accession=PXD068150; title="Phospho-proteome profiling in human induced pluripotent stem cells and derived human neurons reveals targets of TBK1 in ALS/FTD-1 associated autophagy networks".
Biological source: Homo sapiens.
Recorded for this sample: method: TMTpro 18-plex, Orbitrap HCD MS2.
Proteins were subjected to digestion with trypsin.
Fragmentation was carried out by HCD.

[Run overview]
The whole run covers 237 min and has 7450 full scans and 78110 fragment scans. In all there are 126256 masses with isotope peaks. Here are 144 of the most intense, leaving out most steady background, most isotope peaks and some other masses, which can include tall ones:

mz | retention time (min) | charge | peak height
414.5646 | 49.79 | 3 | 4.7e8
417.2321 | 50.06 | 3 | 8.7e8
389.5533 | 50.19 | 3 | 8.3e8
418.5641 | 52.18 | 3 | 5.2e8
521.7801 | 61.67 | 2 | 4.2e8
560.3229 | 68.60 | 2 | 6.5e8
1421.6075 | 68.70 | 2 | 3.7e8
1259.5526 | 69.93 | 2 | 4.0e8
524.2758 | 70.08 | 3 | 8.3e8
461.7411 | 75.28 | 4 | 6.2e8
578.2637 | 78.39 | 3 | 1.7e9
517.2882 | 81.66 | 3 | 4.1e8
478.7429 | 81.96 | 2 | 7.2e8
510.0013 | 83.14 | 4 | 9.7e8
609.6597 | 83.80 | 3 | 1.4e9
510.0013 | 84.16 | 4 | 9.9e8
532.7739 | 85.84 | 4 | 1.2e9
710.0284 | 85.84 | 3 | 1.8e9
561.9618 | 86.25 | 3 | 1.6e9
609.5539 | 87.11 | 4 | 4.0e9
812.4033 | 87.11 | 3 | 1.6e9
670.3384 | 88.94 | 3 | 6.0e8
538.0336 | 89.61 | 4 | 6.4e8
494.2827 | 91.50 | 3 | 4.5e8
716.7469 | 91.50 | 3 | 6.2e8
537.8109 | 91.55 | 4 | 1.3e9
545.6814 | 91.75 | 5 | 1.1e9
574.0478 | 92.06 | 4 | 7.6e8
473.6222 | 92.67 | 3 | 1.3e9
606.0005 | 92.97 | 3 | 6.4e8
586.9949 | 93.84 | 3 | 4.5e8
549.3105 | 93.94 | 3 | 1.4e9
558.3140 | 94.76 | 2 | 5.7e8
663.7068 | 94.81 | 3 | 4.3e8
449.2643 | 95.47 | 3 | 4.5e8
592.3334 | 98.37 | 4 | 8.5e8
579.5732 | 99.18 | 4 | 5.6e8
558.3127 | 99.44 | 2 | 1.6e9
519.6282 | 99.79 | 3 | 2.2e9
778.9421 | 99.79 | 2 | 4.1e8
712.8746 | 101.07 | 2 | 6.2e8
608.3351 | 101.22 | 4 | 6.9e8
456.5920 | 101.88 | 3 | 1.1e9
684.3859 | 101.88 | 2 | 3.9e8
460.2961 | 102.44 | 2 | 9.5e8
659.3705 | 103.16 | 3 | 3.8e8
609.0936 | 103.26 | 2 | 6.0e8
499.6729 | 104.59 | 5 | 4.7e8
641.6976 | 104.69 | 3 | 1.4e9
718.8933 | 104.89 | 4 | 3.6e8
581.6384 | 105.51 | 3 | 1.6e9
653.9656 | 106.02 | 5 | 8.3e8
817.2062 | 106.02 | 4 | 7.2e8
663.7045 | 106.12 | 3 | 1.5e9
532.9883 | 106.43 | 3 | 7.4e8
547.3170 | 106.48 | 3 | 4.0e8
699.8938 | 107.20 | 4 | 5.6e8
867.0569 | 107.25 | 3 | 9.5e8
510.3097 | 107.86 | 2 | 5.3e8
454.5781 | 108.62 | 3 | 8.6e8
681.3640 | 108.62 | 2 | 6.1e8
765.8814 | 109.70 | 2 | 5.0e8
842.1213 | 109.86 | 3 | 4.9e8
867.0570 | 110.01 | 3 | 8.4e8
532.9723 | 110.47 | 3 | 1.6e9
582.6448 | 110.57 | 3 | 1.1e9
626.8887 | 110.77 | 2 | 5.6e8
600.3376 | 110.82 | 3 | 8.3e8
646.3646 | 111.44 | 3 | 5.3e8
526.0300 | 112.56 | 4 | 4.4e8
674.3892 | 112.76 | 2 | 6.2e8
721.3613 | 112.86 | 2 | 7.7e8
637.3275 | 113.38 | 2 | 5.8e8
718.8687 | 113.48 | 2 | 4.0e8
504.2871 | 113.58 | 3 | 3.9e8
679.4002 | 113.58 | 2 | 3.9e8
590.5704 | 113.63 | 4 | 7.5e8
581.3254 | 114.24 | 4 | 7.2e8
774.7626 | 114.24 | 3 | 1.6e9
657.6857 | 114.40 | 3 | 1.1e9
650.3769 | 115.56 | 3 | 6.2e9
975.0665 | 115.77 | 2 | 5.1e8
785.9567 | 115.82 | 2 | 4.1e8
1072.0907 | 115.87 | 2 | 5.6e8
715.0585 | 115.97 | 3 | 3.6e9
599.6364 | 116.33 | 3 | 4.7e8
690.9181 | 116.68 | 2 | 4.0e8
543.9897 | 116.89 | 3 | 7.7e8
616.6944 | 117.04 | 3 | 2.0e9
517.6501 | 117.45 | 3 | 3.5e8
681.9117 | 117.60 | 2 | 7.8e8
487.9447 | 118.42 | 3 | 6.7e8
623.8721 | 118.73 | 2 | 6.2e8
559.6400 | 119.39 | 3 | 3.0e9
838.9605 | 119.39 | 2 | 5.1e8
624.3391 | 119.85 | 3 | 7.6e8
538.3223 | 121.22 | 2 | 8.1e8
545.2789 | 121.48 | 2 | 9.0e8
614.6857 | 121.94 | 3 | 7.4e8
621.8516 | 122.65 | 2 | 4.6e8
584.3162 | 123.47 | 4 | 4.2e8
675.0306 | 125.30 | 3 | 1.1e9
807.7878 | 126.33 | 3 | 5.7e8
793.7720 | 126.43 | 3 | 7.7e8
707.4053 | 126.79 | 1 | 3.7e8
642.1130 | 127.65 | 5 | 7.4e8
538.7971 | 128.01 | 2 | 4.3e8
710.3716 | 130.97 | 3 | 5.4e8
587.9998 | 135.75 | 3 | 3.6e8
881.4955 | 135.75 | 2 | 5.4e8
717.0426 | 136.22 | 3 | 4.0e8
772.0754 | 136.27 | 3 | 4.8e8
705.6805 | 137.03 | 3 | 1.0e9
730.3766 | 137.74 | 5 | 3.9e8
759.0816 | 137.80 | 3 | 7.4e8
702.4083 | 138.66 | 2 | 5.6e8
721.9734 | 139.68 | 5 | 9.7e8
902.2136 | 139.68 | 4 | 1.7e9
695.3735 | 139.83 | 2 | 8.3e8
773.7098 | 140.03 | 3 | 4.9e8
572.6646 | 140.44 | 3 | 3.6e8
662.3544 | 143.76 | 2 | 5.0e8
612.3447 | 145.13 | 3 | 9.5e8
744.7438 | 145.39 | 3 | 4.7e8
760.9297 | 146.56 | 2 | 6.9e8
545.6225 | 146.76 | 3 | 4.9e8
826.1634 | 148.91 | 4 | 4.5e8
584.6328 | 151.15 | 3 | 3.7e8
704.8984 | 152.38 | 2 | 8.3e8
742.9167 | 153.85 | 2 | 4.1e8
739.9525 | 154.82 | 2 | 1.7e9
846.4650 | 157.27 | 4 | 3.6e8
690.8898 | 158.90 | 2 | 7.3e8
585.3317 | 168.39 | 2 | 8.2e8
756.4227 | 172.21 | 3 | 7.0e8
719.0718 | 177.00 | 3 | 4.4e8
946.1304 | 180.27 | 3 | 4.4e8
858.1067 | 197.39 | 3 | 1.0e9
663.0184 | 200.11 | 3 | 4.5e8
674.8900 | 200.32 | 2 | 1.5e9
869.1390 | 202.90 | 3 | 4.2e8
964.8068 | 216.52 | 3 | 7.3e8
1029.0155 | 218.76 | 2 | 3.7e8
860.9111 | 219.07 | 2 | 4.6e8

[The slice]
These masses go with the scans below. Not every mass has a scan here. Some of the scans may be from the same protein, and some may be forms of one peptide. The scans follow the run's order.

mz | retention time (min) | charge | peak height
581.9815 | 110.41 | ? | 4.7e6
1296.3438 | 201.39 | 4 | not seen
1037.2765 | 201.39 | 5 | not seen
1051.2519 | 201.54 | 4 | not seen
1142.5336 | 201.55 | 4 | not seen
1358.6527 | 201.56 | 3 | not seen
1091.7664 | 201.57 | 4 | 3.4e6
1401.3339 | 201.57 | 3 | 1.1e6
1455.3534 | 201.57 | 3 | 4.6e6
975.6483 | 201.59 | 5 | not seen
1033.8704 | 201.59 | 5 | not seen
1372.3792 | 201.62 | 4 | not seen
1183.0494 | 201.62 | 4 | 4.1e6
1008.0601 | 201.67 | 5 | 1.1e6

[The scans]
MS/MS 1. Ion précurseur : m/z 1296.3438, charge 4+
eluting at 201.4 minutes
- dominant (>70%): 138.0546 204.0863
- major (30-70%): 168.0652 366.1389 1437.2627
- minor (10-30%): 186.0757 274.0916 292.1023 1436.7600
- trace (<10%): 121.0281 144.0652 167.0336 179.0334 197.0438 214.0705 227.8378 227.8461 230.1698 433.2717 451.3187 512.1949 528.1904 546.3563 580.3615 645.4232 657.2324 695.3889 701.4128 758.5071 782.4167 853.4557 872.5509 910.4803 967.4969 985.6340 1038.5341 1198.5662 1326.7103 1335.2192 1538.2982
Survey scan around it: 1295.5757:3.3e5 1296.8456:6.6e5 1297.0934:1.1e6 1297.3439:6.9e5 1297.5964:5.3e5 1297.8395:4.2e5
Matched peaks:
- 451.32: y1 +K[TMTpro]
- 580.36: y2 +E
- 695.39: y3 +D
- 782.42: y4 +S
- 853.46: y5 +A
- 910.48: y6 +G
- 967.50: y7 +G
- 1038.53: y8 +A
- 1198.57: y9 +C[Carbamidomethyl]
- 433.27: b1 +[TMTpro]-Q
- 546.36: b2 +L
- 645.42: b3 +V
- 758.51: b4 +L
- 872.55: b5 +N
- 985.63: b6 +L
- 138.05: HexNAc fragment oxonium
- 144.07: HexNAc fragment oxonium
- 168.07: HexNAc-2H2O oxonium
- 186.08: HexNAc-H2O oxonium
- 204.09: HexNAc oxonium
- 274.09: NeuAc-H2O oxonium
- 292.10: NeuAc oxonium
- 366.14: HexHexNAc oxonium
- 512.19: HexHexNAcFuc oxonium
- 528.19: Hex2HexNAc oxonium
- 657.23: HexHexNAcNeuAc oxonium
- 1335.22: Y0++
- 1436.76: Y1++
- 1538.30: Y2++
- 1437.26: Y1++ isotope
Suggested sequence: [TMTpro]-QLVLN[Glycan:HexNAc4Hex6Fuc1NeuAc2]LTGNTLC[Carbamidomethyl]AGGASDEK[TMTpro]
Probability correct: 0.90

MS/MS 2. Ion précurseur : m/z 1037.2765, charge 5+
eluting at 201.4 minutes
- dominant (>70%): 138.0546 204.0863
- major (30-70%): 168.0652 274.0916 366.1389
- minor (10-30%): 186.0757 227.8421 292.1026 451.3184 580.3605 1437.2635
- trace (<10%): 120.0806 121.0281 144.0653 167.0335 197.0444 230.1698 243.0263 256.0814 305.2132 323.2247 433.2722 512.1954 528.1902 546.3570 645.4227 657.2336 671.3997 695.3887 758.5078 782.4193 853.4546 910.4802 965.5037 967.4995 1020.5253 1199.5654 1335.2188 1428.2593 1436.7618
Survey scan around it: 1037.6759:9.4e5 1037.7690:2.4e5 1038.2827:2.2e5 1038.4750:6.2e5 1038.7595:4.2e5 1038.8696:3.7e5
Matched peaks:
- 451.32: y1 +K[TMTpro]
- 580.36: y2 +E
- 695.39: y3 +D
- 782.42: y4 +S
- 853.45: y5 +A
- 910.48: y6 +G
- 967.50: y7 +G
- 433.27: b1 +[TMTpro]-Q
- 546.36: b2 +L
- 645.42: b3 +V
- 758.51: b4 +L
- 1020.53: y8-H2O
- 138.05: HexNAc fragment oxonium
- 144.07: HexNAc fragment oxonium
- 168.07: HexNAc-2H2O oxonium
- 186.08: HexNAc-H2O oxonium
- 204.09: HexNAc oxonium
- 274.09: NeuAc-H2O oxonium
- 292.10: NeuAc oxonium
- 366.14: HexHexNAc oxonium
- 512.20: HexHexNAcFuc oxonium
- 528.19: Hex2HexNAc oxonium
- 657.23: HexHexNAcNeuAc oxonium
- 1335.22: Y0++
- 1436.76: Y1++
- 305.21: cleaved tag
- 1437.26: Y1++ isotope
Suggested sequence: [TMTpro]-QLVLN[Glycan:HexNAc4Hex6Fuc1NeuAc2]LTGNTLC[Carbamidomethyl]AGGASDEK[TMTpro]
Probability correct: 0.90

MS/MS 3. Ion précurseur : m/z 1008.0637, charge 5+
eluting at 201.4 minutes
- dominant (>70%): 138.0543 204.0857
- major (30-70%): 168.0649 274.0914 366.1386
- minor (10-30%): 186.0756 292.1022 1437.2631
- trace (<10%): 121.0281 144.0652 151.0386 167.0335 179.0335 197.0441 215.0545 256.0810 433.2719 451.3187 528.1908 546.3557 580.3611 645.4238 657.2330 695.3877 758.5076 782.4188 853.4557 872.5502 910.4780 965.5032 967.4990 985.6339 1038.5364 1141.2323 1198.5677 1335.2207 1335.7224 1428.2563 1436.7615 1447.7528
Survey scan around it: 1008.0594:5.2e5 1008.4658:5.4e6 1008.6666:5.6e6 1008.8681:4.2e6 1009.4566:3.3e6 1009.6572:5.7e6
Matched peaks:
- 451.32: y1 +K[TMTpro]
- 580.36: y2 +E
- 695.39: y3 +D
- 782.42: y4 +S
- 853.46: y5 +A
- 910.48: y6 +G
- 967.50: y7 +G
- 1038.54: y8 +A
- 1198.57: y9 +C[Carbamidomethyl]
- 433.27: b1 +[TMTpro]-Q
- 546.36: b2 +L
- 645.42: b3 +V
- 758.51: b4 +L
- 872.55: b5 +N
- 985.63: b6 +L
- 138.05: HexNAc fragment oxonium
- 144.07: HexNAc fragment oxonium
- 168.06: HexNAc-2H2O oxonium
- 186.08: HexNAc-H2O oxonium
- 204.09: HexNAc oxonium
- 274.09: NeuAc-H2O oxonium
- 292.10: NeuAc oxonium
- 366.14: HexHexNAc oxonium
- 528.19: Hex2HexNAc oxonium
- 657.23: HexHexNAcNeuAc oxonium
- 1335.22: Y0++
- 1436.76: Y1++
- 1335.72: Y0++ isotope
- 1437.26: Y1++ isotope
Suggested sequence: [TMTpro]-QLVLN[Glycan:HexNAc4Hex6NeuAc2]LTGNTLC[Carbamidomethyl]AGGASDEK[TMTpro]
Probability correct: 0.90

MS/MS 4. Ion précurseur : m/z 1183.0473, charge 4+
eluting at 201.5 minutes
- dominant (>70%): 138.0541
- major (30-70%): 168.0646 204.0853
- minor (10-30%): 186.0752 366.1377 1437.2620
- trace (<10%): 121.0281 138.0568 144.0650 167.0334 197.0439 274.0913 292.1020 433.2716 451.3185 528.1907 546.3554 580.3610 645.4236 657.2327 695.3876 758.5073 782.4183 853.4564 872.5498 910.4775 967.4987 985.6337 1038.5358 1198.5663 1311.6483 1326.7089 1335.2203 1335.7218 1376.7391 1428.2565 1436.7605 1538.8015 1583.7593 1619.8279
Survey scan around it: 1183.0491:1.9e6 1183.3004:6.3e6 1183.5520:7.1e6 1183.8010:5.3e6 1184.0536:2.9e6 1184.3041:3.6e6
Matched peaks:
- 451.32: y1 +K[TMTpro]
- 580.36: y2 +E
- 695.39: y3 +D
- 782.42: y4 +S
- 853.46: y5 +A
- 910.48: y6 +G
- 967.50: y7 +G
- 1038.54: y8 +A
- 1198.57: y9 +C[Carbamidomethyl]
- 1311.65: y10 +L
- 1583.76: y13 +GNT
- 433.27: b1 +[TMTpro]-Q
- 546.36: b2 +L
- 645.42: b3 +V
- 758.51: b4 +L
- 872.55: b5 +N
- 985.63: b6 +L
- 138.05: HexNAc fragment oxonium
- 144.07: HexNAc fragment oxonium
- 168.06: HexNAc-2H2O oxonium
- 186.08: HexNAc-H2O oxonium
- 204.09: HexNAc oxonium
- 274.09: NeuAc-H2O oxonium
- 292.10: NeuAc oxonium
- 366.14: HexHexNAc oxonium
- 528.19: Hex2HexNAc oxonium
- 657.23: HexHexNAcNeuAc oxonium
- 1335.22: Y0++
- 1436.76: Y1++
- 1335.72: Y0++ isotope
- 1437.26: Y1++ isotope
Suggested sequence: [TMTpro]-QLVLNLTGNTLC[Carbamidomethyl]AGGASDEK[TMTpro], glycosylated (about 2060 Da of glycan, composition uncertain)
Probability correct: 0.90

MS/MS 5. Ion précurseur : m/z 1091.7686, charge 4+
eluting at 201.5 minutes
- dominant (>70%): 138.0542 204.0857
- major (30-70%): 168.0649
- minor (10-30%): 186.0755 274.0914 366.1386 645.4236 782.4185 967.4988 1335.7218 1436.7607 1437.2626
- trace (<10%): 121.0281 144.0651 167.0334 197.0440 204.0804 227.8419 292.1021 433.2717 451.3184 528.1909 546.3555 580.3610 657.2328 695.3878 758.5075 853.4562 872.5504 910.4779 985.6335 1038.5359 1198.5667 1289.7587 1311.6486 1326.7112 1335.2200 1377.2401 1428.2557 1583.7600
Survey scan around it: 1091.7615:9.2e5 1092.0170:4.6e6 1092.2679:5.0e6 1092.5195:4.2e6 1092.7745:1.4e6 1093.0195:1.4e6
Matched peaks:
- 451.32: y1 +K[TMTpro]
- 580.36: y2 +E
- 695.39: y3 +D
- 782.42: y4 +S
- 853.46: y5 +A
- 910.48: y6 +G
- 967.50: y7 +G
- 1038.54: y8 +A
- 1198.57: y9 +C[Carbamidomethyl]
- 1311.65: y10 +L
- 1583.76: y13 +GNT
- 433.27: b1 +[TMTpro]-Q
- 546.36: b2 +L
- 645.42: b3 +V
- 758.51: b4 +L
- 872.55: b5 +N
- 985.63: b6 +L
- 138.05: HexNAc fragment oxonium
- 144.07: HexNAc fragment oxonium
- 168.06: HexNAc-2H2O oxonium
- 186.08: HexNAc-H2O oxonium
- 204.09: HexNAc oxonium
- 274.09: NeuAc-H2O oxonium
- 292.10: NeuAc oxonium
- 366.14: HexHexNAc oxonium
- 528.19: Hex2HexNAc oxonium
- 657.23: HexHexNAcNeuAc oxonium
- 1335.22: Y0++
- 1436.76: Y1++
- 1335.72: Y0++ isotope
- 1437.26: Y1++ isotope
Suggested sequence: [TMTpro]-QLVLNLTGNTLC[Carbamidomethyl]AGGASDEK[TMTpro] carrying about 1695 Da of N-glycan of unsettled composition
Probability correct: 0.90

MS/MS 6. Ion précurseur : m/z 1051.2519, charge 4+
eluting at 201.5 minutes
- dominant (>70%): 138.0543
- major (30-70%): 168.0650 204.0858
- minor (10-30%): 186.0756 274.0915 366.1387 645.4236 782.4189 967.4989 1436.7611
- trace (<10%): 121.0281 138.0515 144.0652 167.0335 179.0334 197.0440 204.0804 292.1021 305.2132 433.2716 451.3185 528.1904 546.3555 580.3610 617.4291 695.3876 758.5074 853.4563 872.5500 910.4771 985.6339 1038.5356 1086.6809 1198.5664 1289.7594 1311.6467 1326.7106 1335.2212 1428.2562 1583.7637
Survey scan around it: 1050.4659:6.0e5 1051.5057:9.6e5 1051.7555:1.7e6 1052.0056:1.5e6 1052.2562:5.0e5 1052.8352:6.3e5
Matched peaks:
- 451.32: y1 +K[TMTpro]
- 580.36: y2 +E
- 695.39: y3 +D
- 782.42: y4 +S
- 853.46: y5 +A
- 910.48: y6 +G
- 967.50: y7 +G
- 1038.54: y8 +A
- 1198.57: y9 +C[Carbamidomethyl]
- 1311.65: y10 +L
- 1583.76: y13 +GNT
- 433.27: b1 +[TMTpro]-Q
- 546.36: b2 +L
- 645.42: b3 +V
- 758.51: b4 +L
- 872.55: b5 +N
- 985.63: b6 +L
- 1086.68: b7 +T
- 617.43: a3
- 138.05: HexNAc fragment oxonium
- 144.07: HexNAc fragment oxonium
- 168.07: HexNAc-2H2O oxonium
- 186.08: HexNAc-H2O oxonium
- 204.09: HexNAc oxonium
- 274.09: NeuAc-H2O oxonium
- 292.10: NeuAc oxonium
- 366.14: HexHexNAc oxonium
- 528.19: Hex2HexNAc oxonium
- 1335.22: Y0++
- 1436.76: Y1++
- 305.21: cleaved tag
Suggested sequence: [TMTpro]-QLVLNLTGNTLC[Carbamidomethyl]AGGASDEK[TMTpro] with an N-glycan of about 1533 Da, composition not settled
Probability correct: 0.90

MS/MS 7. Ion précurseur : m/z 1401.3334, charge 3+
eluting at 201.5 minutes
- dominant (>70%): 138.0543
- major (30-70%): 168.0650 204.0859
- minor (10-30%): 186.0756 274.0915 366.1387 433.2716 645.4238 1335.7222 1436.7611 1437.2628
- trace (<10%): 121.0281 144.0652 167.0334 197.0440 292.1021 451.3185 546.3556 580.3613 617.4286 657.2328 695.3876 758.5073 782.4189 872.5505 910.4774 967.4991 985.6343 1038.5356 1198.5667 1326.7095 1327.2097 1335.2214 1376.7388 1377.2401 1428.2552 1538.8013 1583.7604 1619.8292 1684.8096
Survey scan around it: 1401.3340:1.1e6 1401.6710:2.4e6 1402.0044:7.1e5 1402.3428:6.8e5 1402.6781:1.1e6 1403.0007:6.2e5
Matched peaks:
- 451.32: y1 +K[TMTpro]
- 580.36: y2 +E
- 695.39: y3 +D
- 782.42: y4 +S
- 910.48: y6 +GA
- 967.50: y7 +G
- 1038.54: y8 +A
- 1198.57: y9 +C[Carbamidomethyl]
- 1583.76: y13
- 1684.81: y14 +T
- 433.27: b1 +[TMTpro]-Q
- 546.36: b2 +L
- 645.42: b3 +V
- 758.51: b4 +L
- 872.55: b5 +N
- 985.63: b6 +L
- 617.43: a3
- 138.05: HexNAc fragment oxonium
- 144.07: HexNAc fragment oxonium
- 168.07: HexNAc-2H2O oxonium
- 186.08: HexNAc-H2O oxonium
- 204.09: HexNAc oxonium
- 274.09: NeuAc-H2O oxonium
- 292.10: NeuAc oxonium
- 366.14: HexHexNAc oxonium
- 657.23: HexHexNAcNeuAc oxonium
- 1335.22: Y0++
- 1436.76: Y1++
- 1335.72: Y0++ isotope
- 1437.26: Y1++ isotope
Suggested sequence: [TMTpro]-QLVLNLTGNTLC[Carbamidomethyl]AGGASDEK[TMTpro] plus an N-glycan near 1533 Da; its composition is open
Probability correct: 0.90

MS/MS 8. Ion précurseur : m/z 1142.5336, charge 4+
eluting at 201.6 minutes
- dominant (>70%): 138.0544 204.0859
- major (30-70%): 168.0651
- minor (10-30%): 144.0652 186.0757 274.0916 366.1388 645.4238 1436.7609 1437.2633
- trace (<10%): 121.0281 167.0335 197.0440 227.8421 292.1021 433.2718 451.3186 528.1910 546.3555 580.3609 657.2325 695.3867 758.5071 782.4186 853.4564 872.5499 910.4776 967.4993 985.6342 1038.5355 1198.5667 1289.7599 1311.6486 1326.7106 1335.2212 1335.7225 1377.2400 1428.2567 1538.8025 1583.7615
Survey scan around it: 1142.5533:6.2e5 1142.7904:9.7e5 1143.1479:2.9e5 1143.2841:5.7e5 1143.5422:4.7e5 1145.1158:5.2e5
Matched peaks:
- 451.32: y1 +K[TMTpro]
- 580.36: y2 +E
- 695.39: y3 +D
- 782.42: y4 +S
- 853.46: y5 +A
- 910.48: y6 +G
- 967.50: y7 +G
- 1038.54: y8 +A
- 1198.57: y9 +C[Carbamidomethyl]
- 1311.65: y10 +L
- 1583.76: y13 +GNT
- 433.27: b1 +[TMTpro]-Q
- 546.36: b2 +L
- 645.42: b3 +V
- 758.51: b4 +L
- 872.55: b5 +N
- 985.63: b6 +L
- 138.05: HexNAc fragment oxonium
- 144.07: HexNAc fragment oxonium
- 168.07: HexNAc-2H2O oxonium
- 186.08: HexNAc-H2O oxonium
- 204.09: HexNAc oxonium
- 274.09: NeuAc-H2O oxonium
- 292.10: NeuAc oxonium
- 366.14: HexHexNAc oxonium
- 528.19: Hex2HexNAc oxonium
- 657.23: HexHexNAcNeuAc oxonium
- 1335.22: Y0++
- 1436.76: Y1++
- 1335.72: Y0++ isotope
- 1437.26: Y1++ isotope
Suggested sequence: [TMTpro]-QLVLNLTGNTLC[Carbamidomethyl]AGGASDEK[TMTpro] with an N-glycan of about 1898 Da, composition not settled
Probability correct: 0.90

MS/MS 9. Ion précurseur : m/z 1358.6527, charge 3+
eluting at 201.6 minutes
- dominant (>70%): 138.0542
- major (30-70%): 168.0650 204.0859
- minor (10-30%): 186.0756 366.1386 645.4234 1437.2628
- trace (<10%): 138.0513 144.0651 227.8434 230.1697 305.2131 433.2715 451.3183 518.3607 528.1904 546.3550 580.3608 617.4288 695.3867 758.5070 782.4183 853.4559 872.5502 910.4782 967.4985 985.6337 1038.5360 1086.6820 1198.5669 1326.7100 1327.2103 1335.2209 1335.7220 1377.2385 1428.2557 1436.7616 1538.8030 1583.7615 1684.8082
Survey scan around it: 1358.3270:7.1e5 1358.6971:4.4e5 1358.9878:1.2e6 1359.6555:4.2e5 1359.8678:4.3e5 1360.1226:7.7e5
Matched peaks:
- 451.32: y1 +K[TMTpro]
- 580.36: y2 +E
- 695.39: y3 +D
- 782.42: y4 +S
- 853.46: y5 +A
- 910.48: y6 +G
- 967.50: y7 +G
- 1038.54: y8 +A
- 1198.57: y9 +C[Carbamidomethyl]
- 1583.76: y13
- 1684.81: y14 +T
- 433.27: b1 +[TMTpro]-Q
- 546.36: b2 +L
- 645.42: b3 +V
- 758.51: b4 +L
- 872.55: b5 +N
- 985.63: b6 +L
- 1086.68: b7 +T
- 518.36: a2
- 617.43: a3
- 138.05: HexNAc fragment oxonium
- 144.07: HexNAc fragment oxonium
- 168.07: HexNAc-2H2O oxonium
- 186.08: HexNAc-H2O oxonium
- 204.09: HexNAc oxonium
- 366.14: HexHexNAc oxonium
- 528.19: Hex2HexNAc oxonium
- 1335.22: Y0++
- 1436.76: Y1++
- 305.21: cleaved tag
- 1335.72: Y0++ isotope
- 1437.26: Y1++ isotope
Suggested sequence: [TMTpro]-QLVLNLTGNTLC[Carbamidomethyl]AGGASDEK[TMTpro] plus an N-glycan near 1403 Da; its composition is open, taking the precursor as the M+1 isotope peak
Probability correct: 0.90

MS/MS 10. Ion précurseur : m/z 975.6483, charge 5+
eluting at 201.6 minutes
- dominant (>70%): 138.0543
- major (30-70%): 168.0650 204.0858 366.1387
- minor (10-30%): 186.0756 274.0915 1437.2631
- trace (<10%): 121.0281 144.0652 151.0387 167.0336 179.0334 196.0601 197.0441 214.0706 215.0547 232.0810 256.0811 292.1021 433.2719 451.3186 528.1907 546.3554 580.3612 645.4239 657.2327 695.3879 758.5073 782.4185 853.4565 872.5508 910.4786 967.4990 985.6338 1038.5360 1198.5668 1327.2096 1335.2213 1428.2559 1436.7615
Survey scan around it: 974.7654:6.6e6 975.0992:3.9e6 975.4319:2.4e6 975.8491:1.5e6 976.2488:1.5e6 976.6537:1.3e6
Matched peaks:
- 451.32: y1 +K[TMTpro]
- 580.36: y2 +E
- 695.39: y3 +D
- 782.42: y4 +S
- 853.46: y5 +A
- 910.48: y6 +G
- 967.50: y7 +G
- 1038.54: y8 +A
- 1198.57: y9 +C[Carbamidomethyl]
- 433.27: b1 +[TMTpro]-Q
- 546.36: b2 +L
- 645.42: b3 +V
- 758.51: b4 +L
- 872.55: b5 +N
- 985.63: b6 +L
- 138.05: HexNAc fragment oxonium
- 144.07: HexNAc fragment oxonium
- 168.07: HexNAc-2H2O oxonium
- 186.08: HexNAc-H2O oxonium
- 204.09: HexNAc oxonium
- 274.09: NeuAc-H2O oxonium
- 292.10: NeuAc oxonium
- 366.14: HexHexNAc oxonium
- 528.19: Hex2HexNAc oxonium
- 657.23: HexHexNAcNeuAc oxonium
- 1335.22: Y0++
- 1436.76: Y1++
- 1437.26: Y1++ isotope
Suggested sequence: [TMTpro]-QLVLN[Glycan:HexNAc4Hex5NeuAc2]LTGNTLC[Carbamidomethyl]AGGASDEK[TMTpro]
Probability correct: 0.90

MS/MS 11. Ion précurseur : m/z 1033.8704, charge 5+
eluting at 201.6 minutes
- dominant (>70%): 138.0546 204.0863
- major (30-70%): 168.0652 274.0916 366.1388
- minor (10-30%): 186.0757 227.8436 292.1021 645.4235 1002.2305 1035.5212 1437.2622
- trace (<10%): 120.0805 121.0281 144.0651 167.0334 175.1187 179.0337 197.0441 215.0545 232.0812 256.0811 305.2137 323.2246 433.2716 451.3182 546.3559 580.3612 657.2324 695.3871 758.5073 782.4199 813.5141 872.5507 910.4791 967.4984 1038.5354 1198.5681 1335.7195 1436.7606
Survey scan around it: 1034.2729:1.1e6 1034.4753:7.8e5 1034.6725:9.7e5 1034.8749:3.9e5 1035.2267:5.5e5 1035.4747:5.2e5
Matched peaks: none made
Suggested sequence: unassigned

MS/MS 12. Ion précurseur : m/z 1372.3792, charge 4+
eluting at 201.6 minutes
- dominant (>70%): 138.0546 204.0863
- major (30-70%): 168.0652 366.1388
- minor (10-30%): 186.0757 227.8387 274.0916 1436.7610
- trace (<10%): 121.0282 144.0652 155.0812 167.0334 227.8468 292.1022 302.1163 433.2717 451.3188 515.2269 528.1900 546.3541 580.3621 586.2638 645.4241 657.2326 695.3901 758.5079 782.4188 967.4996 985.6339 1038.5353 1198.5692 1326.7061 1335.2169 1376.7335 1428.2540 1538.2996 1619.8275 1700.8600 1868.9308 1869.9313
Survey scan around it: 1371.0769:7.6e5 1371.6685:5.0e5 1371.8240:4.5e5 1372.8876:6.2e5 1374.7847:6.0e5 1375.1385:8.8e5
Matched peaks:
- 451.32: y1 +K[TMTpro]
- 580.36: y2 +E
- 695.39: y3 +D
- 782.42: y4 +S
- 967.50: y7 +GGA
- 1038.54: y8 +A
- 1198.57: y9 +C[Carbamidomethyl]
- 433.27: b1 +[TMTpro]-Q
- 546.35: b2 +L
- 645.42: b3 +V
- 758.51: b4 +L
- 985.63: b6 +NL
- 138.05: HexNAc fragment oxonium
- 144.07: HexNAc fragment oxonium
- 168.07: HexNAc-2H2O oxonium
- 186.08: HexNAc-H2O oxonium
- 204.09: HexNAc oxonium
- 274.09: NeuAc-H2O oxonium
- 292.10: NeuAc oxonium
- 366.14: HexHexNAc oxonium
- 528.19: Hex2HexNAc oxonium
- 657.23: HexHexNAcNeuAc oxonium
- 1335.22: Y0++
- 1436.76: Y1++
- 1538.30: Y2++
Suggested sequence: [TMTpro]-QLVLNLTGNTLC[Carbamidomethyl]AGGASDEK[TMTpro] plus an N-glycan near 2815 Da; its composition is open, taking the precursor as the M+2 isotope peak
Probability correct: 0.90

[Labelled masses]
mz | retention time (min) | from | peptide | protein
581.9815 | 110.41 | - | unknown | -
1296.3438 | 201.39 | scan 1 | [TMTpro]-QLVLN[Glycan:HexNAc4Hex6Fuc1NeuAc2]LTGNTLC[Carbamidomethyl]AGGASDEK[TMTpro] | PODXL
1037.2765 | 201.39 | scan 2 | [TMTpro]-QLVLN[Glycan:HexNAc4Hex6Fuc1NeuAc2]LTGNTLC[Carbamidomethyl]AGGASDEK[TMTpro] | PODXL
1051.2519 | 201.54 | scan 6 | [TMTpro]-QLVLNLTGNTLC[Carbamidomethyl]AGGASDEK[TMTpro] plus an N-glycan near 1533 Da; its composition is open | PODXL
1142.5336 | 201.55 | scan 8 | [TMTpro]-QLVLNLTGNTLC[Carbamidomethyl]AGGASDEK[TMTpro] carrying about 1898 Da of N-glycan of unsettled composition | PODXL
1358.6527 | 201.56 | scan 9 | [TMTpro]-QLVLNLTGNTLC[Carbamidomethyl]AGGASDEK[TMTpro] plus an N-glycan near 1403 Da; its composition is open, taking the precursor as the M+1 isotope peak | PODXL
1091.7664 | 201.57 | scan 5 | [TMTpro]-QLVLNLTGNTLC[Carbamidomethyl]AGGASDEK[TMTpro], glycosylated (about 1695 Da of glycan, composition uncertain) | PODXL
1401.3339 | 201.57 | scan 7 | [TMTpro]-QLVLNLTGNTLC[Carbamidomethyl]AGGASDEK[TMTpro], glycosylated (about 1533 Da of glycan, composition uncertain) | PODXL
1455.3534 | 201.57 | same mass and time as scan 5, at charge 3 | [TMTpro]-QLVLNLTGNTLC[Carbamidomethyl]AGGASDEK[TMTpro] carrying about 1695 Da of N-glycan of unsettled composition | PODXL
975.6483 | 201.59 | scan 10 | [TMTpro]-QLVLN[Glycan:HexNAc4Hex5NeuAc2]LTGNTLC[Carbamidomethyl]AGGASDEK[TMTpro] | PODXL
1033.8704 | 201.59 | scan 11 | unknown | -
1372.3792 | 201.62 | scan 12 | [TMTpro]-QLVLNLTGNTLC[Carbamidomethyl]AGGASDEK[TMTpro] with an N-glycan of about 2815 Da, composition not settled, taking the precursor as the M+2 isotope peak | PODXL
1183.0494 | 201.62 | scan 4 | [TMTpro]-QLVLNLTGNTLC[Carbamidomethyl]AGGASDEK[TMTpro], glycosylated (about 2060 Da of glycan, composition uncertain) | PODXL
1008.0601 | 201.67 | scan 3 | [TMTpro]-QLVLN[Glycan:HexNAc4Hex6NeuAc2]LTGNTLC[Carbamidomethyl]AGGASDEK[TMTpro] | PODXL